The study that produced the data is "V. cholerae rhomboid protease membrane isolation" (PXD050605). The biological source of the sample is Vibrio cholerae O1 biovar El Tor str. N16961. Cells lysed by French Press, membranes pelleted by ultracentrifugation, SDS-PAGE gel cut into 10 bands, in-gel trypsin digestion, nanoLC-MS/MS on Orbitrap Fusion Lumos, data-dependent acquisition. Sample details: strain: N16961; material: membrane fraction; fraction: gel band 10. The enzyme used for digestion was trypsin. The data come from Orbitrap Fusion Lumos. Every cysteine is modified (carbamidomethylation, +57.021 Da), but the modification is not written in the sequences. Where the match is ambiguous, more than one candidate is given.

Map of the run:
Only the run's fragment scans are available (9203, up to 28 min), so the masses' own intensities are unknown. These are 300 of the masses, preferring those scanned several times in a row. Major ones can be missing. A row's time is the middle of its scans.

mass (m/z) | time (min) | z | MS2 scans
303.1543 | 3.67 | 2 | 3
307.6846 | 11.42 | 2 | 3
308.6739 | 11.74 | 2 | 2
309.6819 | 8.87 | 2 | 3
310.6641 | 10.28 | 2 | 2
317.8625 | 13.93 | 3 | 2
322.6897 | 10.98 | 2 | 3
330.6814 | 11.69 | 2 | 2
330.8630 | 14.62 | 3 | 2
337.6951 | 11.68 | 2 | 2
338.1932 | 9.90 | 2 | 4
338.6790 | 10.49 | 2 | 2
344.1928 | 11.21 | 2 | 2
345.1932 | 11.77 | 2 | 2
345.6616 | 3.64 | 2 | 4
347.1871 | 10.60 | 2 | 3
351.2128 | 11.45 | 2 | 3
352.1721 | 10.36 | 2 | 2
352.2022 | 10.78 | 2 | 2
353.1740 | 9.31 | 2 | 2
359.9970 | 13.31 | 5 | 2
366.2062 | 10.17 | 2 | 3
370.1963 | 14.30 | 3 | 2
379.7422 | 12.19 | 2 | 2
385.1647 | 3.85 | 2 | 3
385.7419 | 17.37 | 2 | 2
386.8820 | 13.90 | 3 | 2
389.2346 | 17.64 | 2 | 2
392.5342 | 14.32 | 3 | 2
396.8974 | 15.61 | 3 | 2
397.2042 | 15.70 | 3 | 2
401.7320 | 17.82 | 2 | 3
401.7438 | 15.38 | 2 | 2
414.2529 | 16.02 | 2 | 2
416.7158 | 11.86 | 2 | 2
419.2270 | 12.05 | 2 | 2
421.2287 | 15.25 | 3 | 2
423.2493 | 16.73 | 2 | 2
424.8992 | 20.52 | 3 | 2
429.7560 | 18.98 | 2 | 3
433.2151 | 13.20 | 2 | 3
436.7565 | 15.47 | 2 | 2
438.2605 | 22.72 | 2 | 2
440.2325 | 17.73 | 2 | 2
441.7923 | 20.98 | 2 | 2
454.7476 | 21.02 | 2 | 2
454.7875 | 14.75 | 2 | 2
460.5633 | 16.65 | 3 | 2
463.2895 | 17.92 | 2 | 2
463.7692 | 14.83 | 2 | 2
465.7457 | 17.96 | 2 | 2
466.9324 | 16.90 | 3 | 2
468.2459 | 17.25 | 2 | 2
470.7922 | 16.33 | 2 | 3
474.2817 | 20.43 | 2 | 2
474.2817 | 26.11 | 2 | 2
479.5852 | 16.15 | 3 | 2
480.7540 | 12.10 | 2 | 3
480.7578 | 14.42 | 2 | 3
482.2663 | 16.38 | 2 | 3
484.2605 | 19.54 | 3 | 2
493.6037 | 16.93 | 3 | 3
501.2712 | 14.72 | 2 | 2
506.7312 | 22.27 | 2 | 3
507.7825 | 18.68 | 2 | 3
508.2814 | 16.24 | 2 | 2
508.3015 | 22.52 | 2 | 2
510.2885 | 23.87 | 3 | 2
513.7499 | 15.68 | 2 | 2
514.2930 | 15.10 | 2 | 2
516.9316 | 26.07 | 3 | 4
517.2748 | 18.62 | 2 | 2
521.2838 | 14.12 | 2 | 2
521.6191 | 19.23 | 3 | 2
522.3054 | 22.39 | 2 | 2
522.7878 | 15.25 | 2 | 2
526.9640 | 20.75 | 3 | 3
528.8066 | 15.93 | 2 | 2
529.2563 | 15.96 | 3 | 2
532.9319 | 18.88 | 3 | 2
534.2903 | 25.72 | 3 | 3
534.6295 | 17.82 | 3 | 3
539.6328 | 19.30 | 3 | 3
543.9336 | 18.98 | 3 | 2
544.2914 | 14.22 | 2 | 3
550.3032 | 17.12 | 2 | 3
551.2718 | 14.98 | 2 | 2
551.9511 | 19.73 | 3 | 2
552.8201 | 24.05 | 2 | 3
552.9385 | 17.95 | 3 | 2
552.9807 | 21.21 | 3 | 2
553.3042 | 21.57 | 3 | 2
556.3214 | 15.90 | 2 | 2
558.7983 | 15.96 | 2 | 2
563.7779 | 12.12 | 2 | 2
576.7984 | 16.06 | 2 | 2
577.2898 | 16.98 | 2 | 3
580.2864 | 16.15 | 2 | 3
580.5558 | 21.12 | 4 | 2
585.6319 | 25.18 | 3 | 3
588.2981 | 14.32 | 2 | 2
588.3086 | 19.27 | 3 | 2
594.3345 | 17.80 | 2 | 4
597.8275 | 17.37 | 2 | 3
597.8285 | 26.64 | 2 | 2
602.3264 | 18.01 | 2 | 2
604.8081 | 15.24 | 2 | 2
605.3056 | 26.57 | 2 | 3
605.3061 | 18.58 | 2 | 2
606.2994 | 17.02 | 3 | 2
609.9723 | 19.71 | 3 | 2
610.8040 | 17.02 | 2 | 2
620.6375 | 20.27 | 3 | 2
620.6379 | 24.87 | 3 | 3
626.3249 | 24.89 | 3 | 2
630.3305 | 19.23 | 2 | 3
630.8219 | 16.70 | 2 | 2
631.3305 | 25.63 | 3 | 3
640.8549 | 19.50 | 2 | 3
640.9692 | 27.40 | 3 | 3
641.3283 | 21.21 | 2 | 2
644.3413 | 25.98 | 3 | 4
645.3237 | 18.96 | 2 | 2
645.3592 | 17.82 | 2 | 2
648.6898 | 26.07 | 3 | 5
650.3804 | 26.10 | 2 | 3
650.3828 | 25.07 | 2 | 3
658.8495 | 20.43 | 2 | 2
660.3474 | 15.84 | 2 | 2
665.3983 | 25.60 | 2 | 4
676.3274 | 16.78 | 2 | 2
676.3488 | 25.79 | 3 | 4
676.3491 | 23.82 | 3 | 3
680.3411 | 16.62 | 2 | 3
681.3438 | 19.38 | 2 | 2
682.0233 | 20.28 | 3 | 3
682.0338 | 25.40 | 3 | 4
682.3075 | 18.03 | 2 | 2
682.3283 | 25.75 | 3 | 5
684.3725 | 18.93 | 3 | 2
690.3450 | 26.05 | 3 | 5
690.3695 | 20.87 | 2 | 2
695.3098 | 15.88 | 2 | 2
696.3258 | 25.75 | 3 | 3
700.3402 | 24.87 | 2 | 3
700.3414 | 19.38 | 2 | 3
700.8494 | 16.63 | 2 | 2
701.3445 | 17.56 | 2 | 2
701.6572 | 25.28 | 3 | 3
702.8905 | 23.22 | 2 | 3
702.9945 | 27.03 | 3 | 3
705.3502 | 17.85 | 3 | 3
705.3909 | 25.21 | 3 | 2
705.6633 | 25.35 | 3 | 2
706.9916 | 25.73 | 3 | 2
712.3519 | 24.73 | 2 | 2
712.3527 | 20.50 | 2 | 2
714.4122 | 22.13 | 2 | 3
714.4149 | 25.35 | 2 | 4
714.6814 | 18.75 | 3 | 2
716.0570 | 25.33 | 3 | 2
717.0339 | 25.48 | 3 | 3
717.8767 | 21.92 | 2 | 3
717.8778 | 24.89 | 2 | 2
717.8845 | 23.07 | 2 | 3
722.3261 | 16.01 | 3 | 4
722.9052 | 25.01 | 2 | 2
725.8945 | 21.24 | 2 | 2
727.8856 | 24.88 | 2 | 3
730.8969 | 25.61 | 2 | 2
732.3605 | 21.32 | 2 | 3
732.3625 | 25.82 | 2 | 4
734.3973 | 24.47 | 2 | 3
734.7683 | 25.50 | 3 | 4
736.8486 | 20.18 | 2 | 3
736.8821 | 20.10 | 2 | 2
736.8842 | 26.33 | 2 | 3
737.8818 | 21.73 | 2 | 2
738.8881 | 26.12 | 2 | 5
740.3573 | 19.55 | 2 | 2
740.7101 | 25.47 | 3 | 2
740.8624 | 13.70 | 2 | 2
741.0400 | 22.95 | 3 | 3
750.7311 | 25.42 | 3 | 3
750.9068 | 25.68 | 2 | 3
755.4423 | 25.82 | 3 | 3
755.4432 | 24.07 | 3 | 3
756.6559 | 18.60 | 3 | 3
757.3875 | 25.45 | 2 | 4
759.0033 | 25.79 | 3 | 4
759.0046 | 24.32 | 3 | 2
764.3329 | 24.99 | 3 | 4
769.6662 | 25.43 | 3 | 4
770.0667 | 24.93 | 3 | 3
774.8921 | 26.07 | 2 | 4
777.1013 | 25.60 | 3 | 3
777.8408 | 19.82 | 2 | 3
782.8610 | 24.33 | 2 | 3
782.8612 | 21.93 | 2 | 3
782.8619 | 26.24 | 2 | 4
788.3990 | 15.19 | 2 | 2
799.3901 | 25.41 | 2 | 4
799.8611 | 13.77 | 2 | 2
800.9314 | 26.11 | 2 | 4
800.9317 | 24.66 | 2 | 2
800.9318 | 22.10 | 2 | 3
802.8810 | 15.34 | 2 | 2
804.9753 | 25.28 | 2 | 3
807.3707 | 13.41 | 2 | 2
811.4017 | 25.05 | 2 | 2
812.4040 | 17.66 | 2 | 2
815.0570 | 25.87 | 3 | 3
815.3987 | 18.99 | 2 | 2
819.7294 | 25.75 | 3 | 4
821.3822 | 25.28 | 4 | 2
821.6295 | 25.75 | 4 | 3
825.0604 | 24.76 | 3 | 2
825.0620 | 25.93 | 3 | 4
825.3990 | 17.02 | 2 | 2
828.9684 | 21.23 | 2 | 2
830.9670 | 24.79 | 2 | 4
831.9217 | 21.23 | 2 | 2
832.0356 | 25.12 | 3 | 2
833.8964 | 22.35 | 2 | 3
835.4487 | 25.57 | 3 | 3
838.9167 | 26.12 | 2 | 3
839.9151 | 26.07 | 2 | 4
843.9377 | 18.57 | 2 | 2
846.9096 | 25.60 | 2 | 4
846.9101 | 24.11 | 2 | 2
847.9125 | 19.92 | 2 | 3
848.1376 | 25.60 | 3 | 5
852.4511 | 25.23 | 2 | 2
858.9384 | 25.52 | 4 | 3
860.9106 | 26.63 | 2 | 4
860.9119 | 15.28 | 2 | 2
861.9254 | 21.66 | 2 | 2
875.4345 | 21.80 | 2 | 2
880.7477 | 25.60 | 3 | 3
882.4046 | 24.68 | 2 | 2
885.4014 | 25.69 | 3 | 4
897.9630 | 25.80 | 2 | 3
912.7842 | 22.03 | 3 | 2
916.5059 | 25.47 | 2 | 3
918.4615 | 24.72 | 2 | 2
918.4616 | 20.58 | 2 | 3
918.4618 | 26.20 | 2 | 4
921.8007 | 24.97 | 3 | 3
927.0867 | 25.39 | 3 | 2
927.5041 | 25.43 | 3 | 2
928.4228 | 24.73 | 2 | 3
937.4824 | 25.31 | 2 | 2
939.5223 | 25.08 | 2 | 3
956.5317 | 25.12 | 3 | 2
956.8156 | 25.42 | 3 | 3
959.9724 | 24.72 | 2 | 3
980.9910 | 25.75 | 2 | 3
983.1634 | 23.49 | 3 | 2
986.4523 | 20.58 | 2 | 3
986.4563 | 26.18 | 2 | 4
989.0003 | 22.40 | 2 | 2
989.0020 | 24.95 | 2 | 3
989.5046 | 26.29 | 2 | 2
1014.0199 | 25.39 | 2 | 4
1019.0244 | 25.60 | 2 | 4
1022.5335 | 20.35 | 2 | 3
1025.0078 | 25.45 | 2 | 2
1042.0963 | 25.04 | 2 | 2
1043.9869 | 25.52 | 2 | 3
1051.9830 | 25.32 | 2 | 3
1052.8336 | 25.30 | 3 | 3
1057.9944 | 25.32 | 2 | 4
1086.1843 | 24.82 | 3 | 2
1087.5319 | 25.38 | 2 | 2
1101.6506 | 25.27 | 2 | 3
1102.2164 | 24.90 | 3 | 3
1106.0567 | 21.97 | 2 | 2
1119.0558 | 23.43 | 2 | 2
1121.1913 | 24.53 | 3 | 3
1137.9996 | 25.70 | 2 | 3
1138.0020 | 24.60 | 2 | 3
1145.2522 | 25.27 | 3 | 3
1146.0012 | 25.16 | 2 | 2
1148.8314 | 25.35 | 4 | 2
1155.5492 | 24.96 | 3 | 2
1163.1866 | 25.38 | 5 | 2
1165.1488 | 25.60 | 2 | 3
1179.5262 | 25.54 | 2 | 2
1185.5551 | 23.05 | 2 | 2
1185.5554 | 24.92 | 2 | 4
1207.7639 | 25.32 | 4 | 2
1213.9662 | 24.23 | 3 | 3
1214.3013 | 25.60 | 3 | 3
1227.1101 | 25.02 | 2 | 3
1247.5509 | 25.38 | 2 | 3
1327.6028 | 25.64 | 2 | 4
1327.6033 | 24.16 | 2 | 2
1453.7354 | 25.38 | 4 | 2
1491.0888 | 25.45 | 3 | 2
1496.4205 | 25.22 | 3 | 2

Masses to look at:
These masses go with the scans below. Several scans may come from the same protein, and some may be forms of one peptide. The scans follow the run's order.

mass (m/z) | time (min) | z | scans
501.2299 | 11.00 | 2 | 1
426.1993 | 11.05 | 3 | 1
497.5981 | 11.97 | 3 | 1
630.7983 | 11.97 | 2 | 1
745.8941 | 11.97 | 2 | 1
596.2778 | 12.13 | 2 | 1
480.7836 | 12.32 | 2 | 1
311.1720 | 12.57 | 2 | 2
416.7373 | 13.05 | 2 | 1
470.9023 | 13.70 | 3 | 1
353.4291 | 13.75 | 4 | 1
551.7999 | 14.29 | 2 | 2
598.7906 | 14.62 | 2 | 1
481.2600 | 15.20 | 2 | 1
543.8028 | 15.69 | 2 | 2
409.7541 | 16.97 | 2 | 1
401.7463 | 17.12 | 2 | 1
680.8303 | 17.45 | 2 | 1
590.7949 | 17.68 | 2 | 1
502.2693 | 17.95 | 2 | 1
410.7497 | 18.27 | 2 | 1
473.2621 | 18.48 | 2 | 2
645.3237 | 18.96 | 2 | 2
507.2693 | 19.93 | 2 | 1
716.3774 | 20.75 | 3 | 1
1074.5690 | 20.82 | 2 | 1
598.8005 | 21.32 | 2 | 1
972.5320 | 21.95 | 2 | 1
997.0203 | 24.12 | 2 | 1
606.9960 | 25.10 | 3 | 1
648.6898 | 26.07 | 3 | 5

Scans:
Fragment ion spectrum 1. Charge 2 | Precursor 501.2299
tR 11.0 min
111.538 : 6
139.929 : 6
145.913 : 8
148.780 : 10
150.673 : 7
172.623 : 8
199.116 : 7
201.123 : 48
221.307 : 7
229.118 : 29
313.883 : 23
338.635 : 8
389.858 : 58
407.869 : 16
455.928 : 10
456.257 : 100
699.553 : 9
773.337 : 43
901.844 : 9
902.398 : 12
Assigned peaks: y4 (456.257); y7 +SDD (773.337); y8 +E (902.398); b2 +VE (229.118); a2 (201.123)
Likeliest peptide: VESDDPPSR
Confidence: more likely than not, 75%
Lower-ranked matches: something unlisted [less likely, 25%]
Protein: Cell division protein ZipA (zipA, Q9KTD2), if the peptide is right

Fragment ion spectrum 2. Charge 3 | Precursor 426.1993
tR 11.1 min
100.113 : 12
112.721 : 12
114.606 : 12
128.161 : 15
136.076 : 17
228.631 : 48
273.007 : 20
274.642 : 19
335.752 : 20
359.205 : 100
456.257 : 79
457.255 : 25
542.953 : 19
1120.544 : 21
Assigned peaks: y3 +PSR (359.205); y4 +P (456.257); y4^2 (228.631)
Likeliest peptide: M[Oxidation]KVESDDPPSR
Confidence: about even, 60%
Lower-ranked matches: something unlisted [about even, 40%]
Protein: Cell division protein ZipA (zipA, Q9KTD2), if the peptide is right

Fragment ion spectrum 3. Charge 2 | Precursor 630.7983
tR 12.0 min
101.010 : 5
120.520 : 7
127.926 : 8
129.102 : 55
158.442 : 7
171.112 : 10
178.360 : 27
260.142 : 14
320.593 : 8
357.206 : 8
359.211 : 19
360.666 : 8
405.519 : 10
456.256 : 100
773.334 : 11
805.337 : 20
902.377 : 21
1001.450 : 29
Assigned peaks: y4 (456.256); y7 +SDD (773.334); y9 +VE (1001.450); b2 +MK (260.142); b3 +V (359.211); b7 (805.337); b8 +P (902.377)
Likeliest peptide: MKVESDDPPSR
Confidence: almost certain, 99%
Protein: Cell division protein ZipA (zipA, Q9KTD2)

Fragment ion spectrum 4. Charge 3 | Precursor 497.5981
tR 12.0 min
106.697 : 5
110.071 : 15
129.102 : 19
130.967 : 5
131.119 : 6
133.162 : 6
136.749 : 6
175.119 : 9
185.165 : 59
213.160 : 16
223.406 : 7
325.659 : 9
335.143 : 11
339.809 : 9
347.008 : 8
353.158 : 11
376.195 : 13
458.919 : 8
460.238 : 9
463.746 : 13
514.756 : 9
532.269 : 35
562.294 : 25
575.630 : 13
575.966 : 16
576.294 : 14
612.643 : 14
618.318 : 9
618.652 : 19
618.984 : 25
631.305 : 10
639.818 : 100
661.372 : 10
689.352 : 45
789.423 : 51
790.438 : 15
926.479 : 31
Assigned peaks: y1 +R (175.119); y3 +SN (376.195); y5 +SV (562.294); y8 +GAV (789.423); y9 +H (926.479); y9^2 (463.746); y10^2 +H (532.269); y12^2 +SQ (639.818); y13^2 +V (689.352); b2 +IV (213.160); y12-NH3^2 (631.305); a2 (185.165); internal-SQH-H2O (335.143); internal-SQH (353.158); imm H (110.071)
Likeliest peptide: IVSQHHGAVSVSNR
Confidence: almost certain, 99%
Protein: Sensor histidine kinase EnvZ (VC_2713, Q9KNL9)

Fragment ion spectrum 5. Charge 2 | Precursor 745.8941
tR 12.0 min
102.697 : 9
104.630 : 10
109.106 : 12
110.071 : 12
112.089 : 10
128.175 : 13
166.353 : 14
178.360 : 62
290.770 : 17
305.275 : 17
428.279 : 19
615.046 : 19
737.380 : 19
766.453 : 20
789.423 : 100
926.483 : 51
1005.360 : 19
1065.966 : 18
Assigned peaks: y8 (789.423); y9 +H (926.483); p-NH3^2 (737.380); imm H (110.071)
Likeliest peptide: IVSQHHGAVSVSNR
Confidence: about even, 60%
Lower-ranked matches: something unlisted [about even, 40%]
Protein: Sensor histidine kinase EnvZ (VC_2713, Q9KNL9), if the peptide is right

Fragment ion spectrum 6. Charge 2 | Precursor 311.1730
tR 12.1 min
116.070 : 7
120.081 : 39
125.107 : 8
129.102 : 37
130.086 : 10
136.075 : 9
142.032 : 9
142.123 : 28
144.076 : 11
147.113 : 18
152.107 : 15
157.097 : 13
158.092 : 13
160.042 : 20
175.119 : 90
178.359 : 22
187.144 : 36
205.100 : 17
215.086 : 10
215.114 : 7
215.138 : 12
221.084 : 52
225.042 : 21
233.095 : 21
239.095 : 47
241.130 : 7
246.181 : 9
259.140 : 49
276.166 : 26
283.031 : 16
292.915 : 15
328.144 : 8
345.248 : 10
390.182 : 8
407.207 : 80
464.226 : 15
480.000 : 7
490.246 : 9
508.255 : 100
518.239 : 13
Assigned peaks: -
Likeliest peptide: unidentified

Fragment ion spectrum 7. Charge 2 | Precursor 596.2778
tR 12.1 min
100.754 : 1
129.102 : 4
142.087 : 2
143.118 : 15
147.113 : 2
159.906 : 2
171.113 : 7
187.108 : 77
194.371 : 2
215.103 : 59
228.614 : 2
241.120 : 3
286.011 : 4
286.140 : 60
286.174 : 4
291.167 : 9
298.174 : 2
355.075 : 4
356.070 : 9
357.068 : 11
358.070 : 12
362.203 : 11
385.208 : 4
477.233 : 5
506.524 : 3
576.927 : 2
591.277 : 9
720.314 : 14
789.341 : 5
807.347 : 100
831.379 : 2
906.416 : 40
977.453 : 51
Assigned peaks: y1 +K (147.113); y3 +GS (291.167); y4 +A (362.203); y5 +D (477.233); y6 +N (591.277); y7 +E (720.314); y8 +S (807.347); y9 +V (906.416); y10 +A (977.453); b2 +DV (215.103); b3 +A (286.140); b4 +V (385.208); y1-H2O (129.102); y8-H2O (789.341); a2 (187.108); internal-VA-CO (143.118); internal-VA (171.113)
Likeliest peptide: DVAVSENDAGSK
Confidence: almost certain, 99%
Protein: Long-chain fatty acid transport protein (VC_1043, Q9KT62)

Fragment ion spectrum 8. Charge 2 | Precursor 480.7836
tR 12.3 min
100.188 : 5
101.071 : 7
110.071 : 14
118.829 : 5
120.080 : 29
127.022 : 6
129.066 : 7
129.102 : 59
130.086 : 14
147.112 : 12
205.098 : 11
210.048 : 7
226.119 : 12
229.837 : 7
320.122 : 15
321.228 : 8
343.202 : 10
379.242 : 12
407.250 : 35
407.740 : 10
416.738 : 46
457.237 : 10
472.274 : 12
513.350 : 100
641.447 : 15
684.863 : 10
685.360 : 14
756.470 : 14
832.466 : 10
Assigned peaks: y1 +K (147.112); y4 +PLR (513.350); y5 +K (641.447); y5^2 (321.228); y6 +D (756.470); y7^2 +G (407.250); b2 +FG (205.098); b3 +D (320.122); y1-H2O (129.102); y1-NH3 (130.086); p-NH3^2 (472.274); imm F (120.080)
Likeliest peptide: FGDKPLRK
Confidence: almost certain, 99%
Protein: Cell division protein ZipA (zipA, Q9KTD2)

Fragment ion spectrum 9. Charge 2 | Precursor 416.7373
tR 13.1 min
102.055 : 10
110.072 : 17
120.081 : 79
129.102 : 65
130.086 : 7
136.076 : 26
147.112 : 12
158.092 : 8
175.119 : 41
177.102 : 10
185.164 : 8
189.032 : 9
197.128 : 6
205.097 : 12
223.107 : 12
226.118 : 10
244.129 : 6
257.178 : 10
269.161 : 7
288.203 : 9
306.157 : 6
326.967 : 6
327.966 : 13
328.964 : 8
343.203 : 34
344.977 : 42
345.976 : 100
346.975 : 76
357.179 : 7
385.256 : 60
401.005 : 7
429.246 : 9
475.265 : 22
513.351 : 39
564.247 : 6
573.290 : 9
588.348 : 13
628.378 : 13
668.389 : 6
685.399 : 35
Relative to scan 8, the neutral mass is about 128.09 Da lighter. The peaks in common include scan 8's b2. Shifted by that mass, divided by the ion's charge: that scan's y4 to 385.256 (y3 here), y5 to 513.351 (y4 here), y5^2 to 257.178 (y4^2 here), y6 to 628.378 (y5 here), y7^2 to 343.203 (y6^2 here).
Assigned peaks: y1 +R (175.119); y2 +L (288.203); y3 +P (385.256); y4 +K (513.351); y4^2 (257.178); y5 +D (628.378); y6 +G (685.399); y6^2 (343.203); b2 +FG (205.097); y1-NH3 (158.092); a2 (177.102); internal-DK (244.129); imm F (120.081)
Likeliest peptide: FGDKPLR
Confidence: almost certain, 99%
Protein: Cell division protein ZipA (zipA, Q9KTD2)

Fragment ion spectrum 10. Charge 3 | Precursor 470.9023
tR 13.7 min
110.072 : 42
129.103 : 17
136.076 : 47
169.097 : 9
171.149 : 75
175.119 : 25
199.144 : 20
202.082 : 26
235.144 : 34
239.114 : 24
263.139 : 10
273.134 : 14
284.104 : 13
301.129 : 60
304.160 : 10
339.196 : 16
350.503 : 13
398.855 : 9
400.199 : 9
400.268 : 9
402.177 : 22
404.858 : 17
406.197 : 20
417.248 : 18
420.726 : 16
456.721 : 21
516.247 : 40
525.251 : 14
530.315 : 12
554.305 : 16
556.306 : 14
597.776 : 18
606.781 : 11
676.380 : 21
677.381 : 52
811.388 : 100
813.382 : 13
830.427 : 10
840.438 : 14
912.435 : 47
Assigned peaks: y1 +R (175.119); y2 +E (304.160); y3 +L (417.248); y4 +H (554.305); y6 +PC (811.388); y6^2 (406.197); y7 +T (912.435); y7^2 (456.721); y8^2 +H (525.251); y8^3 (350.503); y9^2 +Y (606.781); y9^3 (404.858); b2 +VV (199.144); y8-H2O^2 (516.247); y9-H2O^2 (597.776); a2 (171.149); internal-VY-CO (235.144); internal-HT (239.114); internal-VY (263.139); internal-YH-CO (273.134); internal-YH (301.129); internal-VYH (400.199); internal-YHT (402.177); imm H (110.072); imm Y (136.076)
Likeliest peptide: VVYHTPCHLER
Confidence: almost certain, 99%
Protein: Anaerobic glycerol-3-phosphate dehydrogenase, subunit C (VC_A0749, Q9KLJ5)

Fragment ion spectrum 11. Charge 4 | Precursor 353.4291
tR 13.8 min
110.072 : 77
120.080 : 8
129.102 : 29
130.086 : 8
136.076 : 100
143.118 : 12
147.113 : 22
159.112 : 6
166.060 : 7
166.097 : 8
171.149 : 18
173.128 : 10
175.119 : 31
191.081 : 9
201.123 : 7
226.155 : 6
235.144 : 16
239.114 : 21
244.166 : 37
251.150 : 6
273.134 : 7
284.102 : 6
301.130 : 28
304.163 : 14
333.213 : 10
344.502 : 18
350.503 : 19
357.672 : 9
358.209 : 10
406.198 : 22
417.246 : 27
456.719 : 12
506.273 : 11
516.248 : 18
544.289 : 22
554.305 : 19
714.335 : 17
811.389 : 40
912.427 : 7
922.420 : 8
The same neutral mass as scan 10, at another charge and at about the same time. Shared peaks include that scan's y1, y2, y3, y4, y6, y6^2, y7^2 and y8^3.
Assigned peaks: y1 +R (175.119); y2 +E (304.163); y3 +L (417.246); y4 +H (554.305); y5 +C (714.335); y5^2 (357.672); y6 +P (811.389); y6^2 (406.198); y7^2 +T (456.719); y8^3 +H (350.503); y8-H2O^2 (516.248); a2 (171.149); internal-HT (239.114); internal-HL (251.150); internal-YH-CO (273.134); internal-YH (301.130); imm H (110.072); imm Y (136.076)
Likeliest peptide: VVYHTPCHLER
Confidence: almost certain, 99%
Protein: Anaerobic glycerol-3-phosphate dehydrogenase, subunit C (VC_A0749, Q9KLJ5)

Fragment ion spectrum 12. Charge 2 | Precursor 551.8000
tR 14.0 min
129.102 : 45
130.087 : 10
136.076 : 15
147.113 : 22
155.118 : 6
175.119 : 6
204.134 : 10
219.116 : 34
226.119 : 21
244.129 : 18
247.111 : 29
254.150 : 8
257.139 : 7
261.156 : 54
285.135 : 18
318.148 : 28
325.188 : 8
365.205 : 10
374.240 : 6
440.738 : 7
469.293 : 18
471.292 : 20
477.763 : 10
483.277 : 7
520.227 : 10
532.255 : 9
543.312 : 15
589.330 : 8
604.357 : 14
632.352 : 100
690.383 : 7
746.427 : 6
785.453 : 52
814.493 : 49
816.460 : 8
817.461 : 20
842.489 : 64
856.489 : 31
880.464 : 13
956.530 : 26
Assigned peaks: y1 +K (147.113); y2 +G (204.134); y6 (589.330); y8 +PV (785.453); y9 +A (856.489); b2 +M[Oxidation]V (247.111); b3 +A (318.148); y1-H2O (129.102); y1-NH3 (130.087); b3-CH4SO (254.150); a2 (219.116)
Likeliest peptide: M[Oxidation]VAPVNGTIGK
Confidence: almost certain, 99%
Protein: PTS system glucose-specific EIIA component (VC_0964, Q9KTD8)
Probably mixed in: RQLAYPINK, charge 2, m/z 551.82; its peaks: y2 (261.156); y3 (374.240); y4 (471.292); b5 (632.352); b7 (842.489); b8 (956.530)

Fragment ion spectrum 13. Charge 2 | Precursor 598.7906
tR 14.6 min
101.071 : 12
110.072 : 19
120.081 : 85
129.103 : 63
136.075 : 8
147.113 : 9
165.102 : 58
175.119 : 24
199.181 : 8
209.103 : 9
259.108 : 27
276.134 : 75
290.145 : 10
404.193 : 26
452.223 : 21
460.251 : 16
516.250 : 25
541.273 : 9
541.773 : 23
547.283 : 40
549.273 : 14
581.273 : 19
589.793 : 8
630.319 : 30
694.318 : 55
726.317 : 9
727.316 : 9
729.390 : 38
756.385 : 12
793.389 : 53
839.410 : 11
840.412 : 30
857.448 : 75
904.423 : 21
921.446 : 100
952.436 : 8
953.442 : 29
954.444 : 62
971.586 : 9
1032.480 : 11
Assigned peaks: y1 +R (175.119); y2 +D (290.145); y4 +GI (460.251); y5 +S (547.283); y6 +M[Oxidation] (694.318); y7 +V (793.389); y8 +Q (921.446); b2 +FQ (276.134); b3 +Q (404.193); y6-CH4SO (630.319); y7-CH4SO (729.390); y8-CH4SO (857.448); y8-NH3 (904.423); y8-H2O^2 (452.223); y9-NH3 (1032.480); y9-H2O^2 (516.250); b2-NH3 (259.108); imm Q (101.071); imm F (120.081)
Likeliest peptide: FQQVM[Oxidation]SGIDR
Confidence: almost certain, 99%
Protein: GTP 3',8-cyclase (moaA, Q9KT81)

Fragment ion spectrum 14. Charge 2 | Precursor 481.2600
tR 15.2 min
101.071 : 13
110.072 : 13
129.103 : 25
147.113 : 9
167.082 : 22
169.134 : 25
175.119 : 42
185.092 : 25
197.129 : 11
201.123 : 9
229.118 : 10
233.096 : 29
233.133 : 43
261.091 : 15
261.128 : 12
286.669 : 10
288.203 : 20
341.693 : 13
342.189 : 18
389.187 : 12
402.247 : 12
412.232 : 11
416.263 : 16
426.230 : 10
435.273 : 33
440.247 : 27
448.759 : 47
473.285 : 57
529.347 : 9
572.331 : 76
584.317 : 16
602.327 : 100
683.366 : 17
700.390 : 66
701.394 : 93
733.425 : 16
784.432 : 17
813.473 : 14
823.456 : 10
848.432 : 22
Assigned peaks: y1 +R (175.119); y4 +AVA (416.263); y5 +I (529.347); y8 +GDM[Oxidation] (848.432); y8-CH4SO (784.432)
Likeliest peptide: IGDM[Oxidation]IAVAR
Confidence: highly likely, 90%
Protein: Anaerobic glycerol-3-phosphate dehydrogenase, subunit C (VC_A0749, Q9KLJ5)
Probably mixed in: M[Oxidation]LQHFIR, charge 2, m/z 480.76; its peaks: b2 (261.128); y2 (288.203); b3 (389.187); y3 (435.273); y4 (572.331); y5 (700.390); y6 (813.473)

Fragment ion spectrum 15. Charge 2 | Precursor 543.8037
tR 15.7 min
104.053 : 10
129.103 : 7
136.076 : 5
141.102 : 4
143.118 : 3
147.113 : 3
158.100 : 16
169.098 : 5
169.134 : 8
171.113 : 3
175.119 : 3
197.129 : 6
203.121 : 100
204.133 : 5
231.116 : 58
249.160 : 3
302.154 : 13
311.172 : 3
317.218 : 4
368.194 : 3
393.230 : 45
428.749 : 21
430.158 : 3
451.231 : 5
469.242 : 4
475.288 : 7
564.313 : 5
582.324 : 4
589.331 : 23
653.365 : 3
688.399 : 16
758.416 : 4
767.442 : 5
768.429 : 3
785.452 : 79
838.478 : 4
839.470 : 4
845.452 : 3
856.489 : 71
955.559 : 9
Against scan 12, this peptide measures about 15.99 Da lighter. The peaks in common include that scan's y1, y2, y6, y8 and y9. Moved by the same mass: scan 12's b2 to 231.116, b3 to 302.154.
Assigned peaks: y1 +K (147.113); y2 +G (204.133); y3 +I (317.218); y5 +GT (475.288); y6 +N (589.331); y7 +V (688.399); y8 +P (785.452); y8^2 (393.230); y9 +A (856.489); y9^2 (428.749); y10 +V (955.559); b2 +MV (231.116); b3 +A (302.154); y1-H2O (129.103); y8-H2O (767.442); y8-NH3 (768.429); y9-H2O (838.478); y9-NH3 (839.470); a2 (203.121); internal-AP-CO (141.102); internal-VA-CO (143.118); internal-AP (169.098); internal-PV-CO (169.134); internal-VA (171.113); internal-PV (197.129); internal-PVN (311.172); internal-PVNG (368.194); internal-PVNGT (469.242); internal-PVNGTI (582.324); imm M (104.053)
Likeliest peptide: MVAPVNGTIGK
Confidence: almost certain, 99%
Protein: PTS system glucose-specific EIIA component (VC_0964, Q9KTD8)

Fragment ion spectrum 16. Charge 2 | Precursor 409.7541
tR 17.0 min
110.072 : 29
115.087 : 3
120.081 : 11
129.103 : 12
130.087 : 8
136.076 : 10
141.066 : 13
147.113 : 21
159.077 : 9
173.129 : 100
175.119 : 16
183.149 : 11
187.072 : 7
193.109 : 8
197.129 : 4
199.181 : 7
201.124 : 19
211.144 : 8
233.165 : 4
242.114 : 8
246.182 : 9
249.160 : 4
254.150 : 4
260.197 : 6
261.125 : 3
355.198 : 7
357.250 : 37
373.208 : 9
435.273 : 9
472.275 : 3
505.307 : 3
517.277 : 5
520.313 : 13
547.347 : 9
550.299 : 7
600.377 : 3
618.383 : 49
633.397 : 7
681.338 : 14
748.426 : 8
Assigned peaks: y1 +K (147.113); y2 +I (260.197); y6 (618.383); b2 +SL (201.124); b5 +LAS (472.275); y1-H2O (129.103); y1-NH3 (130.087); y6-H2O (600.377); a2 (173.129); internal-AS-H2O (141.066); internal-AS (159.077)
Likeliest peptide: SLLASSIK
Confidence: almost certain, 98%
Protein: Phosphate acyltransferase (plsX, Q9KQH4)

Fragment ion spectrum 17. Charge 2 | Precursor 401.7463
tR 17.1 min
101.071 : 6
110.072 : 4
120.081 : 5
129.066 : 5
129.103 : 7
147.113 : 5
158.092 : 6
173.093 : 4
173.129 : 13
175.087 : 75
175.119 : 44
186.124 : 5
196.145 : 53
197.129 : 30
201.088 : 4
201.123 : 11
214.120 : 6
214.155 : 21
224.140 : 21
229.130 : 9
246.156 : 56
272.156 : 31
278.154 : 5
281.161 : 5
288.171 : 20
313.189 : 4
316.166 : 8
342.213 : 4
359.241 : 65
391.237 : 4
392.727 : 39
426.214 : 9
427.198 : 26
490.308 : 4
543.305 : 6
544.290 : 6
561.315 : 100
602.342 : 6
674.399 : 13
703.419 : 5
Assigned peaks: y1 +K (147.113); y2 +M (278.154); y3 +L (391.237); y4 +V (490.308); y6 +NV (703.419); b2 +VN (214.120); b3 +V (313.189); y1-H2O (129.103); a2 (186.124)
Likeliest peptide: VNVVLMK
Confidence: highly likely, 90%
Protein: GTP 3',8-cyclase (moaA, Q9KT81)

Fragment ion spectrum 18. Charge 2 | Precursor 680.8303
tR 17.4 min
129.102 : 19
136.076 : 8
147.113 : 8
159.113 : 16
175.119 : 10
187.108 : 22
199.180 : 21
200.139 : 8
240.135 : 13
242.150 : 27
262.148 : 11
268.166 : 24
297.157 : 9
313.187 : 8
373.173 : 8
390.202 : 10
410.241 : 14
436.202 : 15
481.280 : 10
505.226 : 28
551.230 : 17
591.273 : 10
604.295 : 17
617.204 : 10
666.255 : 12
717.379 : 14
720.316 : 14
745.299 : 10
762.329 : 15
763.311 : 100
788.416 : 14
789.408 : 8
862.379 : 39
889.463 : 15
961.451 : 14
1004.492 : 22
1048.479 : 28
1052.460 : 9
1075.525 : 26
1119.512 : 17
Assigned peaks: -
Likeliest peptide: none found
A peptide near this m/z would explain some peaks: VSVADTALVDQDK, charge 2, m/z 680.85; its peaks: y1 (147.113); b2 (187.108); y4 (505.226); y5 (604.295); y6 (717.379); y7 (788.416); y8 (889.463); y9 (1004.492); y10 (1075.525)

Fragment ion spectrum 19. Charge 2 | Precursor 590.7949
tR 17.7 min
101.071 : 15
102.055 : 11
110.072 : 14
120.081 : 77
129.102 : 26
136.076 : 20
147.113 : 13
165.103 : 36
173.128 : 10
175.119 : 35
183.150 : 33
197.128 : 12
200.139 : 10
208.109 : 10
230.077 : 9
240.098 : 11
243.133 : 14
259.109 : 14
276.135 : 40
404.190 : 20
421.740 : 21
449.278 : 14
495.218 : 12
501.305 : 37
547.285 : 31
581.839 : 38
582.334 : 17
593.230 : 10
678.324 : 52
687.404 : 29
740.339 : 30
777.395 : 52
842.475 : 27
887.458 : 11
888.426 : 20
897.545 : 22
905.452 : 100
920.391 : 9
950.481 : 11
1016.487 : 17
Compared with scan 13, this peptide measures about 15.99 Da lighter. Recurring here: scan 13's b2, b3, y1 and y5. Shifted by that mass: that scan's y6 to 678.324, y7 to 777.395, y8 to 905.452.
Assigned peaks: y1 +R (175.119); y5 (547.285); y6 +M (678.324); y7 +V (777.395); y8 +Q (905.452); b2 +FQ (276.135); b3 +Q (404.190); y8-NH3 (888.426); y9-NH3 (1016.487); b2-NH3 (259.109); imm Q (101.071); imm F (120.081)
Likeliest peptide: FQQVMSGIDR
Confidence: almost certain, 99%
Protein: GTP 3',8-cyclase (moaA, Q9KT81)

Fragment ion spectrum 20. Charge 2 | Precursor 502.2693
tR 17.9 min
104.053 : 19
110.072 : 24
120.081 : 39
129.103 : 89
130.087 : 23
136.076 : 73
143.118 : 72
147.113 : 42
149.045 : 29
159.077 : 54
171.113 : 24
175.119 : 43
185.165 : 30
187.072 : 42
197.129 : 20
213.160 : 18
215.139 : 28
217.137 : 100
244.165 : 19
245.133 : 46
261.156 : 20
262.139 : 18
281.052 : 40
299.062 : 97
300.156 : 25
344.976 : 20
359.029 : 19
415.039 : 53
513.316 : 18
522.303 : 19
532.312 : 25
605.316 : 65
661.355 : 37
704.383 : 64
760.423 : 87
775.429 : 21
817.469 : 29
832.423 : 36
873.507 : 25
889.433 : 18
Assigned peaks: y1 +K (147.113); y2 +D (262.139); y5 +TIE (605.316); y6 +V (704.383); y7 +L (817.469); b2 +DA (187.072); b3 +L (300.156); y1-H2O (129.103); y1-NH3 (130.087); a2 (159.077)
Likeliest peptide: DALVTIEDK
Confidence: almost certain, 99%
Protein: Citrate lyase acyl carrier protein (citD, Q9KTU1)

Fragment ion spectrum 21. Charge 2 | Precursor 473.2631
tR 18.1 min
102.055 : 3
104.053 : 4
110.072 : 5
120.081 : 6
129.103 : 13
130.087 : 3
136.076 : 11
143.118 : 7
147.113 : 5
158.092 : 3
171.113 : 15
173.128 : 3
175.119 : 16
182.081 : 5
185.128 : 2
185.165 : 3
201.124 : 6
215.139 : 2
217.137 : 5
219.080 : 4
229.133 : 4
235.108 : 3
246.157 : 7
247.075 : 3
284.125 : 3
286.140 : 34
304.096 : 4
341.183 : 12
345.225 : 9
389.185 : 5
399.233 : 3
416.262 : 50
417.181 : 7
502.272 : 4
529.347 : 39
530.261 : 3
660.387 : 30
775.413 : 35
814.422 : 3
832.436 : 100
Compared with scan 14, this peptide measures about 15.99 Da lighter. Recurring here: scan 14's y1, y4 and y5. Moved by the same mass: scan 14's y8 to 832.436.
Assigned peaks: y1 +R (175.119); y2 +A (246.157); y3 +V (345.225); y4 +A (416.262); y5 +I (529.347); y6 +M (660.387); y7 +D (775.413); y8 +G (832.436); b2 +IG (171.113); b3 +D (286.140); b4 +M (417.181); b5 +I (530.261); y1-NH3 (158.092); y2-NH3 (229.133); y4-NH3 (399.233); y8-H2O (814.422); a2 (143.118); a4 (389.185); a5 (502.272); internal-IA (185.128); internal-DM-CO (219.080); internal-DM (247.075); internal-GDM (304.096); imm M (104.053)
Likeliest peptide: IGDMIAVAR
Confidence: almost certain, 99%
Protein: Anaerobic glycerol-3-phosphate dehydrogenase, subunit C (VC_A0749, Q9KLJ5)

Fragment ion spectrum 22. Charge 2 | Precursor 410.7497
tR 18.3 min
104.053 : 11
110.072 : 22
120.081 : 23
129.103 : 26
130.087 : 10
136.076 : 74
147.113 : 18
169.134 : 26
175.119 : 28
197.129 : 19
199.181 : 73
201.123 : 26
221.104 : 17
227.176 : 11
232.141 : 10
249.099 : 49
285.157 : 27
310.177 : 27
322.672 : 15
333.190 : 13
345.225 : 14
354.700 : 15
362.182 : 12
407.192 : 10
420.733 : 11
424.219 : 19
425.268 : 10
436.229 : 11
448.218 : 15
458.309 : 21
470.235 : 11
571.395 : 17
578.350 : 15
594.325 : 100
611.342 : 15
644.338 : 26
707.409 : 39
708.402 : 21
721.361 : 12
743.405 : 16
Assigned peaks: y1 +K (147.113); y2 +Y (310.177); y3 +N (424.219); y5 +GL (594.325); y6 +I (707.409); b2 +II (227.176); y1-H2O (129.103); y1-NH3 (130.087); y3-NH3 (407.192); a2 (199.181); internal-GLN (285.157); internal-GLNY (448.218); imm Y (136.076)
Likeliest peptide: IIGLNYK
Confidence: almost certain, 99%
Protein: Thiol:disulfide interchange protein DsbE (dsbE, Q9KQE9)

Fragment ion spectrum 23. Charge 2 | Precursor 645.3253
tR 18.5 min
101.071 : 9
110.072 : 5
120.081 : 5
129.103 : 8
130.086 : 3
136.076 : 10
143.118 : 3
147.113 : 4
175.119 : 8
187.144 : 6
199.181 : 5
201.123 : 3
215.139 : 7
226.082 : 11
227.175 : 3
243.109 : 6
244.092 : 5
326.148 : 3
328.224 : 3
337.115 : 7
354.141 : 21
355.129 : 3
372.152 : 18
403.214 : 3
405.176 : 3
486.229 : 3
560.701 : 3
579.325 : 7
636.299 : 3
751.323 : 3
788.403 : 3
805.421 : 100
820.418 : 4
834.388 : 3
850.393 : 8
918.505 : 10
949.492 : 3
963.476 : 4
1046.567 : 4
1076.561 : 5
Assigned peaks: y1 +R (175.119); y4 +LYQ (579.325); y6 +PE (805.421); y6^2 (403.214); y7 +I (918.505); y8 +Q (1046.567); b2 +EN (244.092); b3 +Q (372.152); b2-H2O (226.082); b3-H2O (354.141); b3-NH3 (355.129); internal-NQ (243.109); imm Q (101.071); imm Y (136.076)
Likeliest peptide: ENQIPELYQR
Confidence: almost certain, 99%
Protein: Fatty acid cis/trans isomerase (VC_A0552, Q9KM37)

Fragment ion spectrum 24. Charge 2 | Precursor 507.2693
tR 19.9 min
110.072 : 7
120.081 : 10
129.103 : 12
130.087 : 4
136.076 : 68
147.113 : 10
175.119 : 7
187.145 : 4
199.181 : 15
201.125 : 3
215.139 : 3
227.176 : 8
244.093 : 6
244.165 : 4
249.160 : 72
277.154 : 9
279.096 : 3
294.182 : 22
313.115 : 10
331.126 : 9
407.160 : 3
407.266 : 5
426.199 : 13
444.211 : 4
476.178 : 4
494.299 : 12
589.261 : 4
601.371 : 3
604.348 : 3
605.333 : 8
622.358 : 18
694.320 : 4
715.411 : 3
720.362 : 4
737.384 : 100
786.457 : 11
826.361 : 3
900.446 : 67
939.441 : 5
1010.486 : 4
Assigned peaks: y1 +K (147.113); y2 +F (294.182); y3 +I (407.266); y4 +S (494.299); y5 +Q (622.358); y6 +D (737.384); y7 +Y (900.446); b2 +LY (277.154); b6 (720.362); y1-H2O (129.103); y1-NH3 (130.087); y5-H2O (604.348); y5-NH3 (605.333); b5-H2O (589.261); a2 (249.160); internal-SI (201.125); internal-DQ (244.093); internal-YD (279.096); internal-DQS-H2O (313.115); internal-DQS (331.126); internal-YDQ (407.160); internal-DQSI (444.211); imm F (120.081); imm Y (136.076)
Likeliest peptide: LYDQSIFK
Confidence: almost certain, 99%
Protein: Thiol:disulfide interchange protein DsbE (dsbE, Q9KQE9)

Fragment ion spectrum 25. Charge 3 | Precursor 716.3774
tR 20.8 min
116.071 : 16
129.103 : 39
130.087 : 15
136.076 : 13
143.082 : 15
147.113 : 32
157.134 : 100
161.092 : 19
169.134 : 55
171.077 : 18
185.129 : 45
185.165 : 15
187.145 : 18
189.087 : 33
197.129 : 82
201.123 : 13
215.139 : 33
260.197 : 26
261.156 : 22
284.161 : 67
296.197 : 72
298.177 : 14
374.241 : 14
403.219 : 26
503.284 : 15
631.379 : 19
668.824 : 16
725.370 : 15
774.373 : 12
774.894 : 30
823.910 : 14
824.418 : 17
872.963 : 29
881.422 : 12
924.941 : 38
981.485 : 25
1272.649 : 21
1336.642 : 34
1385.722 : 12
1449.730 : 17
Assigned peaks: y1 +K (147.113); y2 +N (261.156); y3 +L (374.241); y4 +E (503.284); y5 +K (631.379); y11 (1336.642); y11^2 (668.824); y12 +I (1449.730); y12^2 (725.370); y15^2 +PVV (872.963); b2 +ST (189.087); b4 +LT (403.219); y1-H2O (129.103); y1-NH3 (130.087); y11-CH4SO (1272.649); y12-CH4SO (1385.722); b2-H2O (171.077); b3-H2O (284.161); a2 (161.092); internal-PVV (296.197); internal-TPV (298.177)
Likeliest peptide: STLTPVVISNM[Oxidation]DEIKELNK
Confidence: almost certain, 99%
Protein: PTS system glucose-specific EIIA component (VC_0964, Q9KTD8)

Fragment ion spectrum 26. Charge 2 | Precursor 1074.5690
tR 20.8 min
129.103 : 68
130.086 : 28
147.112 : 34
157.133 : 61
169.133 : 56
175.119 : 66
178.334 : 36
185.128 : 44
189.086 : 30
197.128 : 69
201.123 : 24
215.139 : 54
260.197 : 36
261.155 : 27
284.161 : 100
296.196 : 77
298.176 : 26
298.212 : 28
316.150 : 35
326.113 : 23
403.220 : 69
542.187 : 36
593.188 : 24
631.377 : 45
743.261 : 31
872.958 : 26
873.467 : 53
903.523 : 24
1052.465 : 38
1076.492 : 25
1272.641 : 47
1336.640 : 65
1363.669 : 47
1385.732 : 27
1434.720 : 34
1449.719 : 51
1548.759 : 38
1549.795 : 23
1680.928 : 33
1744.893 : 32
Assigned peaks: y1 +K (147.112); y2 +N (261.155); y5 +KEL (631.377); y11 (1336.640); y12 +I (1449.719); y15 +PVV (1744.893); y15^2 (872.958); b2 +ST (189.086); b4 +LT (403.220); y1-H2O (129.103); y1-NH3 (130.086); y11-CH4SO (1272.641); b3-H2O (284.161); internal-PVV (296.196); internal-TPV (298.176); y15^2 iso1 (873.467)
Likeliest peptide: STLTPVVISNM[Oxidation]DEIKELNK with an M+1 precursor
Confidence: highly likely, 90%
Protein: PTS system glucose-specific EIIA component (VC_0964, Q9KTD8)

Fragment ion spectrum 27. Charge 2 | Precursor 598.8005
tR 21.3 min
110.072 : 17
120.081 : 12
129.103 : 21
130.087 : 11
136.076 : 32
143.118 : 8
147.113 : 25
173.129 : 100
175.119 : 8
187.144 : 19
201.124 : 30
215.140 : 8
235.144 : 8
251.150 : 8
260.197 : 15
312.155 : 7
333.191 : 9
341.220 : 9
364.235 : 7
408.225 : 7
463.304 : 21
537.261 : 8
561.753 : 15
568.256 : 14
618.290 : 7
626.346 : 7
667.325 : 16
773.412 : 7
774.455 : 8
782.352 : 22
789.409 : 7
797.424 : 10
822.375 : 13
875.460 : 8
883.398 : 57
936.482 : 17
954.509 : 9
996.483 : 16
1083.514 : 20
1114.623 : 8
Assigned peaks: y1 +K (147.113); y3 +NF (408.225); y4 +C (568.256); y5 +V (667.325); y6 +D (782.352); y7 +T (883.398); y8 +I (996.483); y9 +S (1083.514); b2 +LS (201.124); y1-H2O (129.103); y1-NH3 (130.087); a2 (173.129); internal-IT-CO (187.144); internal-IT (215.140); imm F (120.081)
Likeliest peptide: LSITDVCNFK
Confidence: almost certain, 99%
Protein: GTP 3',8-cyclase (moaA, Q9KT81)

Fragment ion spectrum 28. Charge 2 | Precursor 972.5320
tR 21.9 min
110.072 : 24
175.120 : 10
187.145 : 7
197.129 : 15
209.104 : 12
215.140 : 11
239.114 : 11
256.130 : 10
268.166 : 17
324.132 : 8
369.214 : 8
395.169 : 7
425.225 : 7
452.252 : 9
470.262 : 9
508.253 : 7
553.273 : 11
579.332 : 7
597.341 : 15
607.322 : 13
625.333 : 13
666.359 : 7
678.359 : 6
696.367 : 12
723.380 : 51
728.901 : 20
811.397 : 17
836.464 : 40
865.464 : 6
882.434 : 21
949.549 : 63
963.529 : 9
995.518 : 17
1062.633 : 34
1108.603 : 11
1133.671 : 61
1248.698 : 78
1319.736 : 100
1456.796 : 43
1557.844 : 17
Assigned peaks: y1 +R (175.120); y4 +QYS (553.273); y5 +L (666.359); y6 +G (723.380); y7 +L (836.464); y8 +L (949.549); y9 +I (1062.633); y10 +A (1133.671); y11 +D (1248.698); y12 +A (1319.736); y13 +H (1456.796); y13^2 (728.901); y14 +T (1557.844); y16^2 +AT (865.464); b2 +LT (215.140); b6 (625.333); b7 +A (696.367); b8 +D (811.397); b9 +A (882.434); b10 +I (995.518); b11 +L (1108.603); b2-H2O (197.129); b3-H2O (268.166); b4-H2O (369.214); b5-H2O (470.262); b6-H2O (607.322); b7-H2O (678.359); a2 (187.145); a6 (597.341); p-H2O^2 (963.529); internal-HA (209.104); internal-TH (239.114); internal-HAD (324.132); internal-HADA (395.169); imm H (110.072)
Likeliest peptide: LTATTHADAILLGLQYSR
Confidence: almost certain, 99%
Protein: Long-chain fatty acid transport protein (VC_1043, Q9KT62)

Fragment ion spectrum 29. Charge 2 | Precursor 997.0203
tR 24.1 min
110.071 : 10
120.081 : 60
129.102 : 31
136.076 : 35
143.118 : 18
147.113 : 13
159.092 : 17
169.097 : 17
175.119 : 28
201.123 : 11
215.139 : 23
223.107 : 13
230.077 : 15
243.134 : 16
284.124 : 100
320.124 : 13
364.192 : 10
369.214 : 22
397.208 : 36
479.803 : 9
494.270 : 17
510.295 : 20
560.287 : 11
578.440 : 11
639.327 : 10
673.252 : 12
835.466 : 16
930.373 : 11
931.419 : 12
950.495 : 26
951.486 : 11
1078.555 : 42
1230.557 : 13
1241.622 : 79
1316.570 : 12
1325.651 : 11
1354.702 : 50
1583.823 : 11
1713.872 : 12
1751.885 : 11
Assigned peaks: y1 +R (175.119); y4 +TAF (494.270); y7 +ELV (835.466); y8 +D (950.495); y9 +Q (1078.555); y10 +Y (1241.622); y11 +L (1354.702); b2 +EI (243.134); a2 (215.139); internal-PA (169.097); internal-VT (201.123); internal-PAD (284.124); internal-IPAD (397.208); internal-PADIL (510.295); imm F (120.081); imm Y (136.076)
Likeliest peptide: EIPADILYQDELVTAFR
Confidence: almost certain, 99%
Protein: Hit family protein (VC_1897, Q9KQV1)

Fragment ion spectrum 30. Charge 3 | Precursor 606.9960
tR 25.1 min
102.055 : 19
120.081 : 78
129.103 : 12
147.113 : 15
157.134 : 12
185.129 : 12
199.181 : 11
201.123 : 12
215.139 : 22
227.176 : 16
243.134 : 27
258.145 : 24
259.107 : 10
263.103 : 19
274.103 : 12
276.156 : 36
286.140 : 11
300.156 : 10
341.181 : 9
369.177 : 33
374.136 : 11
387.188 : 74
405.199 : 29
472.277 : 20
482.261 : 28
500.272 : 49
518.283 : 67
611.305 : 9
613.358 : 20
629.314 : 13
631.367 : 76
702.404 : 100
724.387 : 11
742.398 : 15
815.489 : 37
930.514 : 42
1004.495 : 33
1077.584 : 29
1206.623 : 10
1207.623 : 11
Assigned peaks: y1 +K (147.113); y2 +E (276.156); y3 +E (405.199); y4 +L (518.283); y5 +L (631.367); y6 +A (702.404); y7 +L (815.489); y8 +D (930.514); y9 +F (1077.584); y10 +E (1206.623); b3 +IGD (286.140); b4 +T (387.188); b5 +I (500.272); b6 +I (613.358); b7 +E (742.398); b9 +FD (1004.495); y1-H2O (129.103); b4-H2O (369.177); b5-H2O (482.261); b7-H2O (724.387); a3 (258.145); a5 (472.277); internal-LA-CO (157.134); internal-LA (185.129); internal-II-CO (199.181); internal-TI (215.139); internal-II (227.176); internal-IE (243.134); internal-FD (263.103); internal-GDT (274.103); internal-DLA (300.156); imm E (102.055); imm F (120.081); y10 iso1 (1207.623)
Likeliest peptide: IGDTIIEFDLALLEEK
Confidence: almost certain, 99%
Protein: PTS system glucose-specific EIIA component (VC_0964, Q9KTD8)

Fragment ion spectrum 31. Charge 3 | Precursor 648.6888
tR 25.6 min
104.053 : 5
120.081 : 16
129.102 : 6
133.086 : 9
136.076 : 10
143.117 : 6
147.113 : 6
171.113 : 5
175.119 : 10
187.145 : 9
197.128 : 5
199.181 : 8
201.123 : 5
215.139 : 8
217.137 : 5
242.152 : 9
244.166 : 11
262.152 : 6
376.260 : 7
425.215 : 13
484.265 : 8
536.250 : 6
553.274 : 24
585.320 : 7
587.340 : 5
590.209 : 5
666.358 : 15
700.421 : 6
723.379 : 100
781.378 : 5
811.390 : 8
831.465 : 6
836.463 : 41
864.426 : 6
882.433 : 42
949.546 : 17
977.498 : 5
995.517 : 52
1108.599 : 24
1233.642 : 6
The same neutral mass as scan 28, in a different charge state, but 4 min later. The peaks in common include scan 28's b10, b11, y1, y4, y5, y6, y7 and y8.
Assigned peaks: y1 +R (175.119); y2 +S (262.152); y3 +Y (425.215); y4 +Q (553.274); y5 +L (666.358); y6 +G (723.379); y7 +L (836.463); y8 +L (949.546); b2 +LT (215.139); b8 (811.390); b9 +A (882.433); b10 +I (995.517); b11 +L (1108.599); y4-NH3 (536.250); b2-H2O (197.128); b9-H2O (864.426); b10-H2O (977.498); a2 (187.145); internal-LG-CO (143.117); internal-LG (171.113); internal-LQ (242.152); imm Y (136.076)
Likeliest peptide: LTATTHADAILLGLQYSR
Confidence: almost certain, 99%
Protein: Long-chain fatty acid transport protein (VC_1043, Q9KT62)

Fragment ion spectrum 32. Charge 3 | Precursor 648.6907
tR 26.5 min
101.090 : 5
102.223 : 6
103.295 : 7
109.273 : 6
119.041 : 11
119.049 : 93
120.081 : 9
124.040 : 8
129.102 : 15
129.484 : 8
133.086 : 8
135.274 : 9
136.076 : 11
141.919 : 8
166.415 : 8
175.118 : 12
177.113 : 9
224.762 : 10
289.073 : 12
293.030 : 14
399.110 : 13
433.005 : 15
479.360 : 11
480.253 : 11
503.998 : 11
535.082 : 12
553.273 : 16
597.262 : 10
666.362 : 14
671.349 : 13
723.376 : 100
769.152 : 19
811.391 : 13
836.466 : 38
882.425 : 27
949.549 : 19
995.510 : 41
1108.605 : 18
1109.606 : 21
The same neutral mass as scan 28, in a different charge state, but 5 min later. Shared peaks include that scan's b10, b11, y1, y4, y5, y6, y7 and y8.
Assigned peaks: y1 +R (175.118); y4 +QYS (553.273); y5 +L (666.362); y6 +G (723.376); y7 +L (836.466); y8 +L (949.549); b8 (811.391); b9 +A (882.425); b10 +I (995.510); b11 +L (1108.605); imm Y (136.076); b11 iso1 (1109.606)
Likeliest peptide: LTATTHADAILLGLQYSR
Confidence: highly likely, 90%
Protein: Long-chain fatty acid transport protein (VC_1043, Q9KT62)

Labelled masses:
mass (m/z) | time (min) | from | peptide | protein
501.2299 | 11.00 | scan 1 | VESDDPPSR (uncertain) | zipA, if the peptide is right
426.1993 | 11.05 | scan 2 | M[Oxidation]KVESDDPPSR (uncertain) | zipA, if the peptide is right
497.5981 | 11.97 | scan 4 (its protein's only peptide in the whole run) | IVSQHHGAVSVSNR | Sensor histidine kinase EnvZ (Q9KNL9) (rests on one peptide)
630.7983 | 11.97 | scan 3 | MKVESDDPPSR | zipA
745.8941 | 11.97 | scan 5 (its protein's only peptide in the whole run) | IVSQHHGAVSVSNR (uncertain) | Sensor histidine kinase EnvZ (Q9KNL9), if the peptide is right (rests on one peptide)
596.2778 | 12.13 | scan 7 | DVAVSENDAGSK | Long-chain fatty acid transport protein (Q9KT62)
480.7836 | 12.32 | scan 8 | FGDKPLRK | zipA
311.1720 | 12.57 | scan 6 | unlabelled | -
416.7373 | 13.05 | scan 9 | FGDKPLR | zipA
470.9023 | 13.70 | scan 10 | VVYHTPCHLER | Anaerobic glycerol-3-phosphate dehydrogenase, subunit C (Q9KLJ5)
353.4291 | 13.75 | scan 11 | VVYHTPCHLER | Anaerobic glycerol-3-phosphate dehydrogenase, subunit C (Q9KLJ5)
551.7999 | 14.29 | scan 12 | M[Oxidation]VAPVNGTIGK | PTS system glucose-specific EIIA component (Q9KTD8)
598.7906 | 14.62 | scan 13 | FQQVM[Oxidation]SGIDR | moaA
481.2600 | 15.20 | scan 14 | IGDM[Oxidation]IAVAR | Anaerobic glycerol-3-phosphate dehydrogenase, subunit C (Q9KLJ5)
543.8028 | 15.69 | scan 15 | MVAPVNGTIGK | PTS system glucose-specific EIIA component (Q9KTD8)
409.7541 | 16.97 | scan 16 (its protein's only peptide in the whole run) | SLLASSIK | plsX (rests on one peptide)
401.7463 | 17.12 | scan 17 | VNVVLMK | moaA
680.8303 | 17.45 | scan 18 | unlabelled | -
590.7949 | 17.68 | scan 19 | FQQVMSGIDR | moaA
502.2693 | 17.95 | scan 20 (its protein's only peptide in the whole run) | DALVTIEDK | citD (rests on one peptide)
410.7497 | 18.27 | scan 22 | IIGLNYK | dsbE
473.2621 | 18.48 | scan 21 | IGDMIAVAR | Anaerobic glycerol-3-phosphate dehydrogenase, subunit C (Q9KLJ5)
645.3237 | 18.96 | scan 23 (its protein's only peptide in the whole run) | ENQIPELYQR | Fatty acid cis/trans isomerase (Q9KM37) (rests on one peptide)
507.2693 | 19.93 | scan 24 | LYDQSIFK | dsbE
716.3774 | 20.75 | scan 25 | STLTPVVISNM[Oxidation]DEIKELNK | PTS system glucose-specific EIIA component (Q9KTD8)
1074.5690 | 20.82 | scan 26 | STLTPVVISNM[Oxidation]DEIKELNK with an M+1 precursor | PTS system glucose-specific EIIA component (Q9KTD8)
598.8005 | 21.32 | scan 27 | LSITDVCNFK | moaA
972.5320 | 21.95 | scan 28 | LTATTHADAILLGLQYSR | Long-chain fatty acid transport protein (Q9KT62)
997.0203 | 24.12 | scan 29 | EIPADILYQDELVTAFR | Hit family protein (Q9KQV1)
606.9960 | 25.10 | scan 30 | IGDTIIEFDLALLEEK | PTS system glucose-specific EIIA component (Q9KTD8)
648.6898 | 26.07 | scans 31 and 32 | LTATTHADAILLGLQYSR | Long-chain fatty acid transport protein (Q9KT62)

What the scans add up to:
- Scans 3, 8 and 9: 3 peptides of Cell division protein ZipA (zipA, Q9KTD2). These scans cover residues 35-53 of its 291 residues. Scans 1 and 2 may belong here too.
- Scans 7, 28, 31 and 32: 2 peptides of Long-chain fatty acid transport protein (VC_1043, Q9KT62). These scans cover residues 397-426 of its 428 residues.
- Scans 10, 11, 14 and 21: 2 peptides of Anaerobic glycerol-3-phosphate dehydrogenase, subunit C (VC_A0749, Q9KLJ5). These scans cover residues 81-89 and 305-315 of its 413 residues.
- Scans 12, 15, 25, 26 and 30: 3 peptides of PTS system glucose-specific EIIA component (VC_0964, Q9KTD8). These scans cover residues 60-70, 116-131 and 134-152 of its 169 residues.
- Scans 13, 17, 19 and 27: 3 peptides of GTP 3',8-cyclase (moaA, Q9KT81). These scans cover residues 23-32, 146-155 and 166-172 of its 334 residues.
- Scans 22 and 24: 2 peptides of Thiol:disulfide interchange protein DsbE (dsbE, Q9KQE9). These scans cover residues 59-66 and 99-105 of its 184 residues.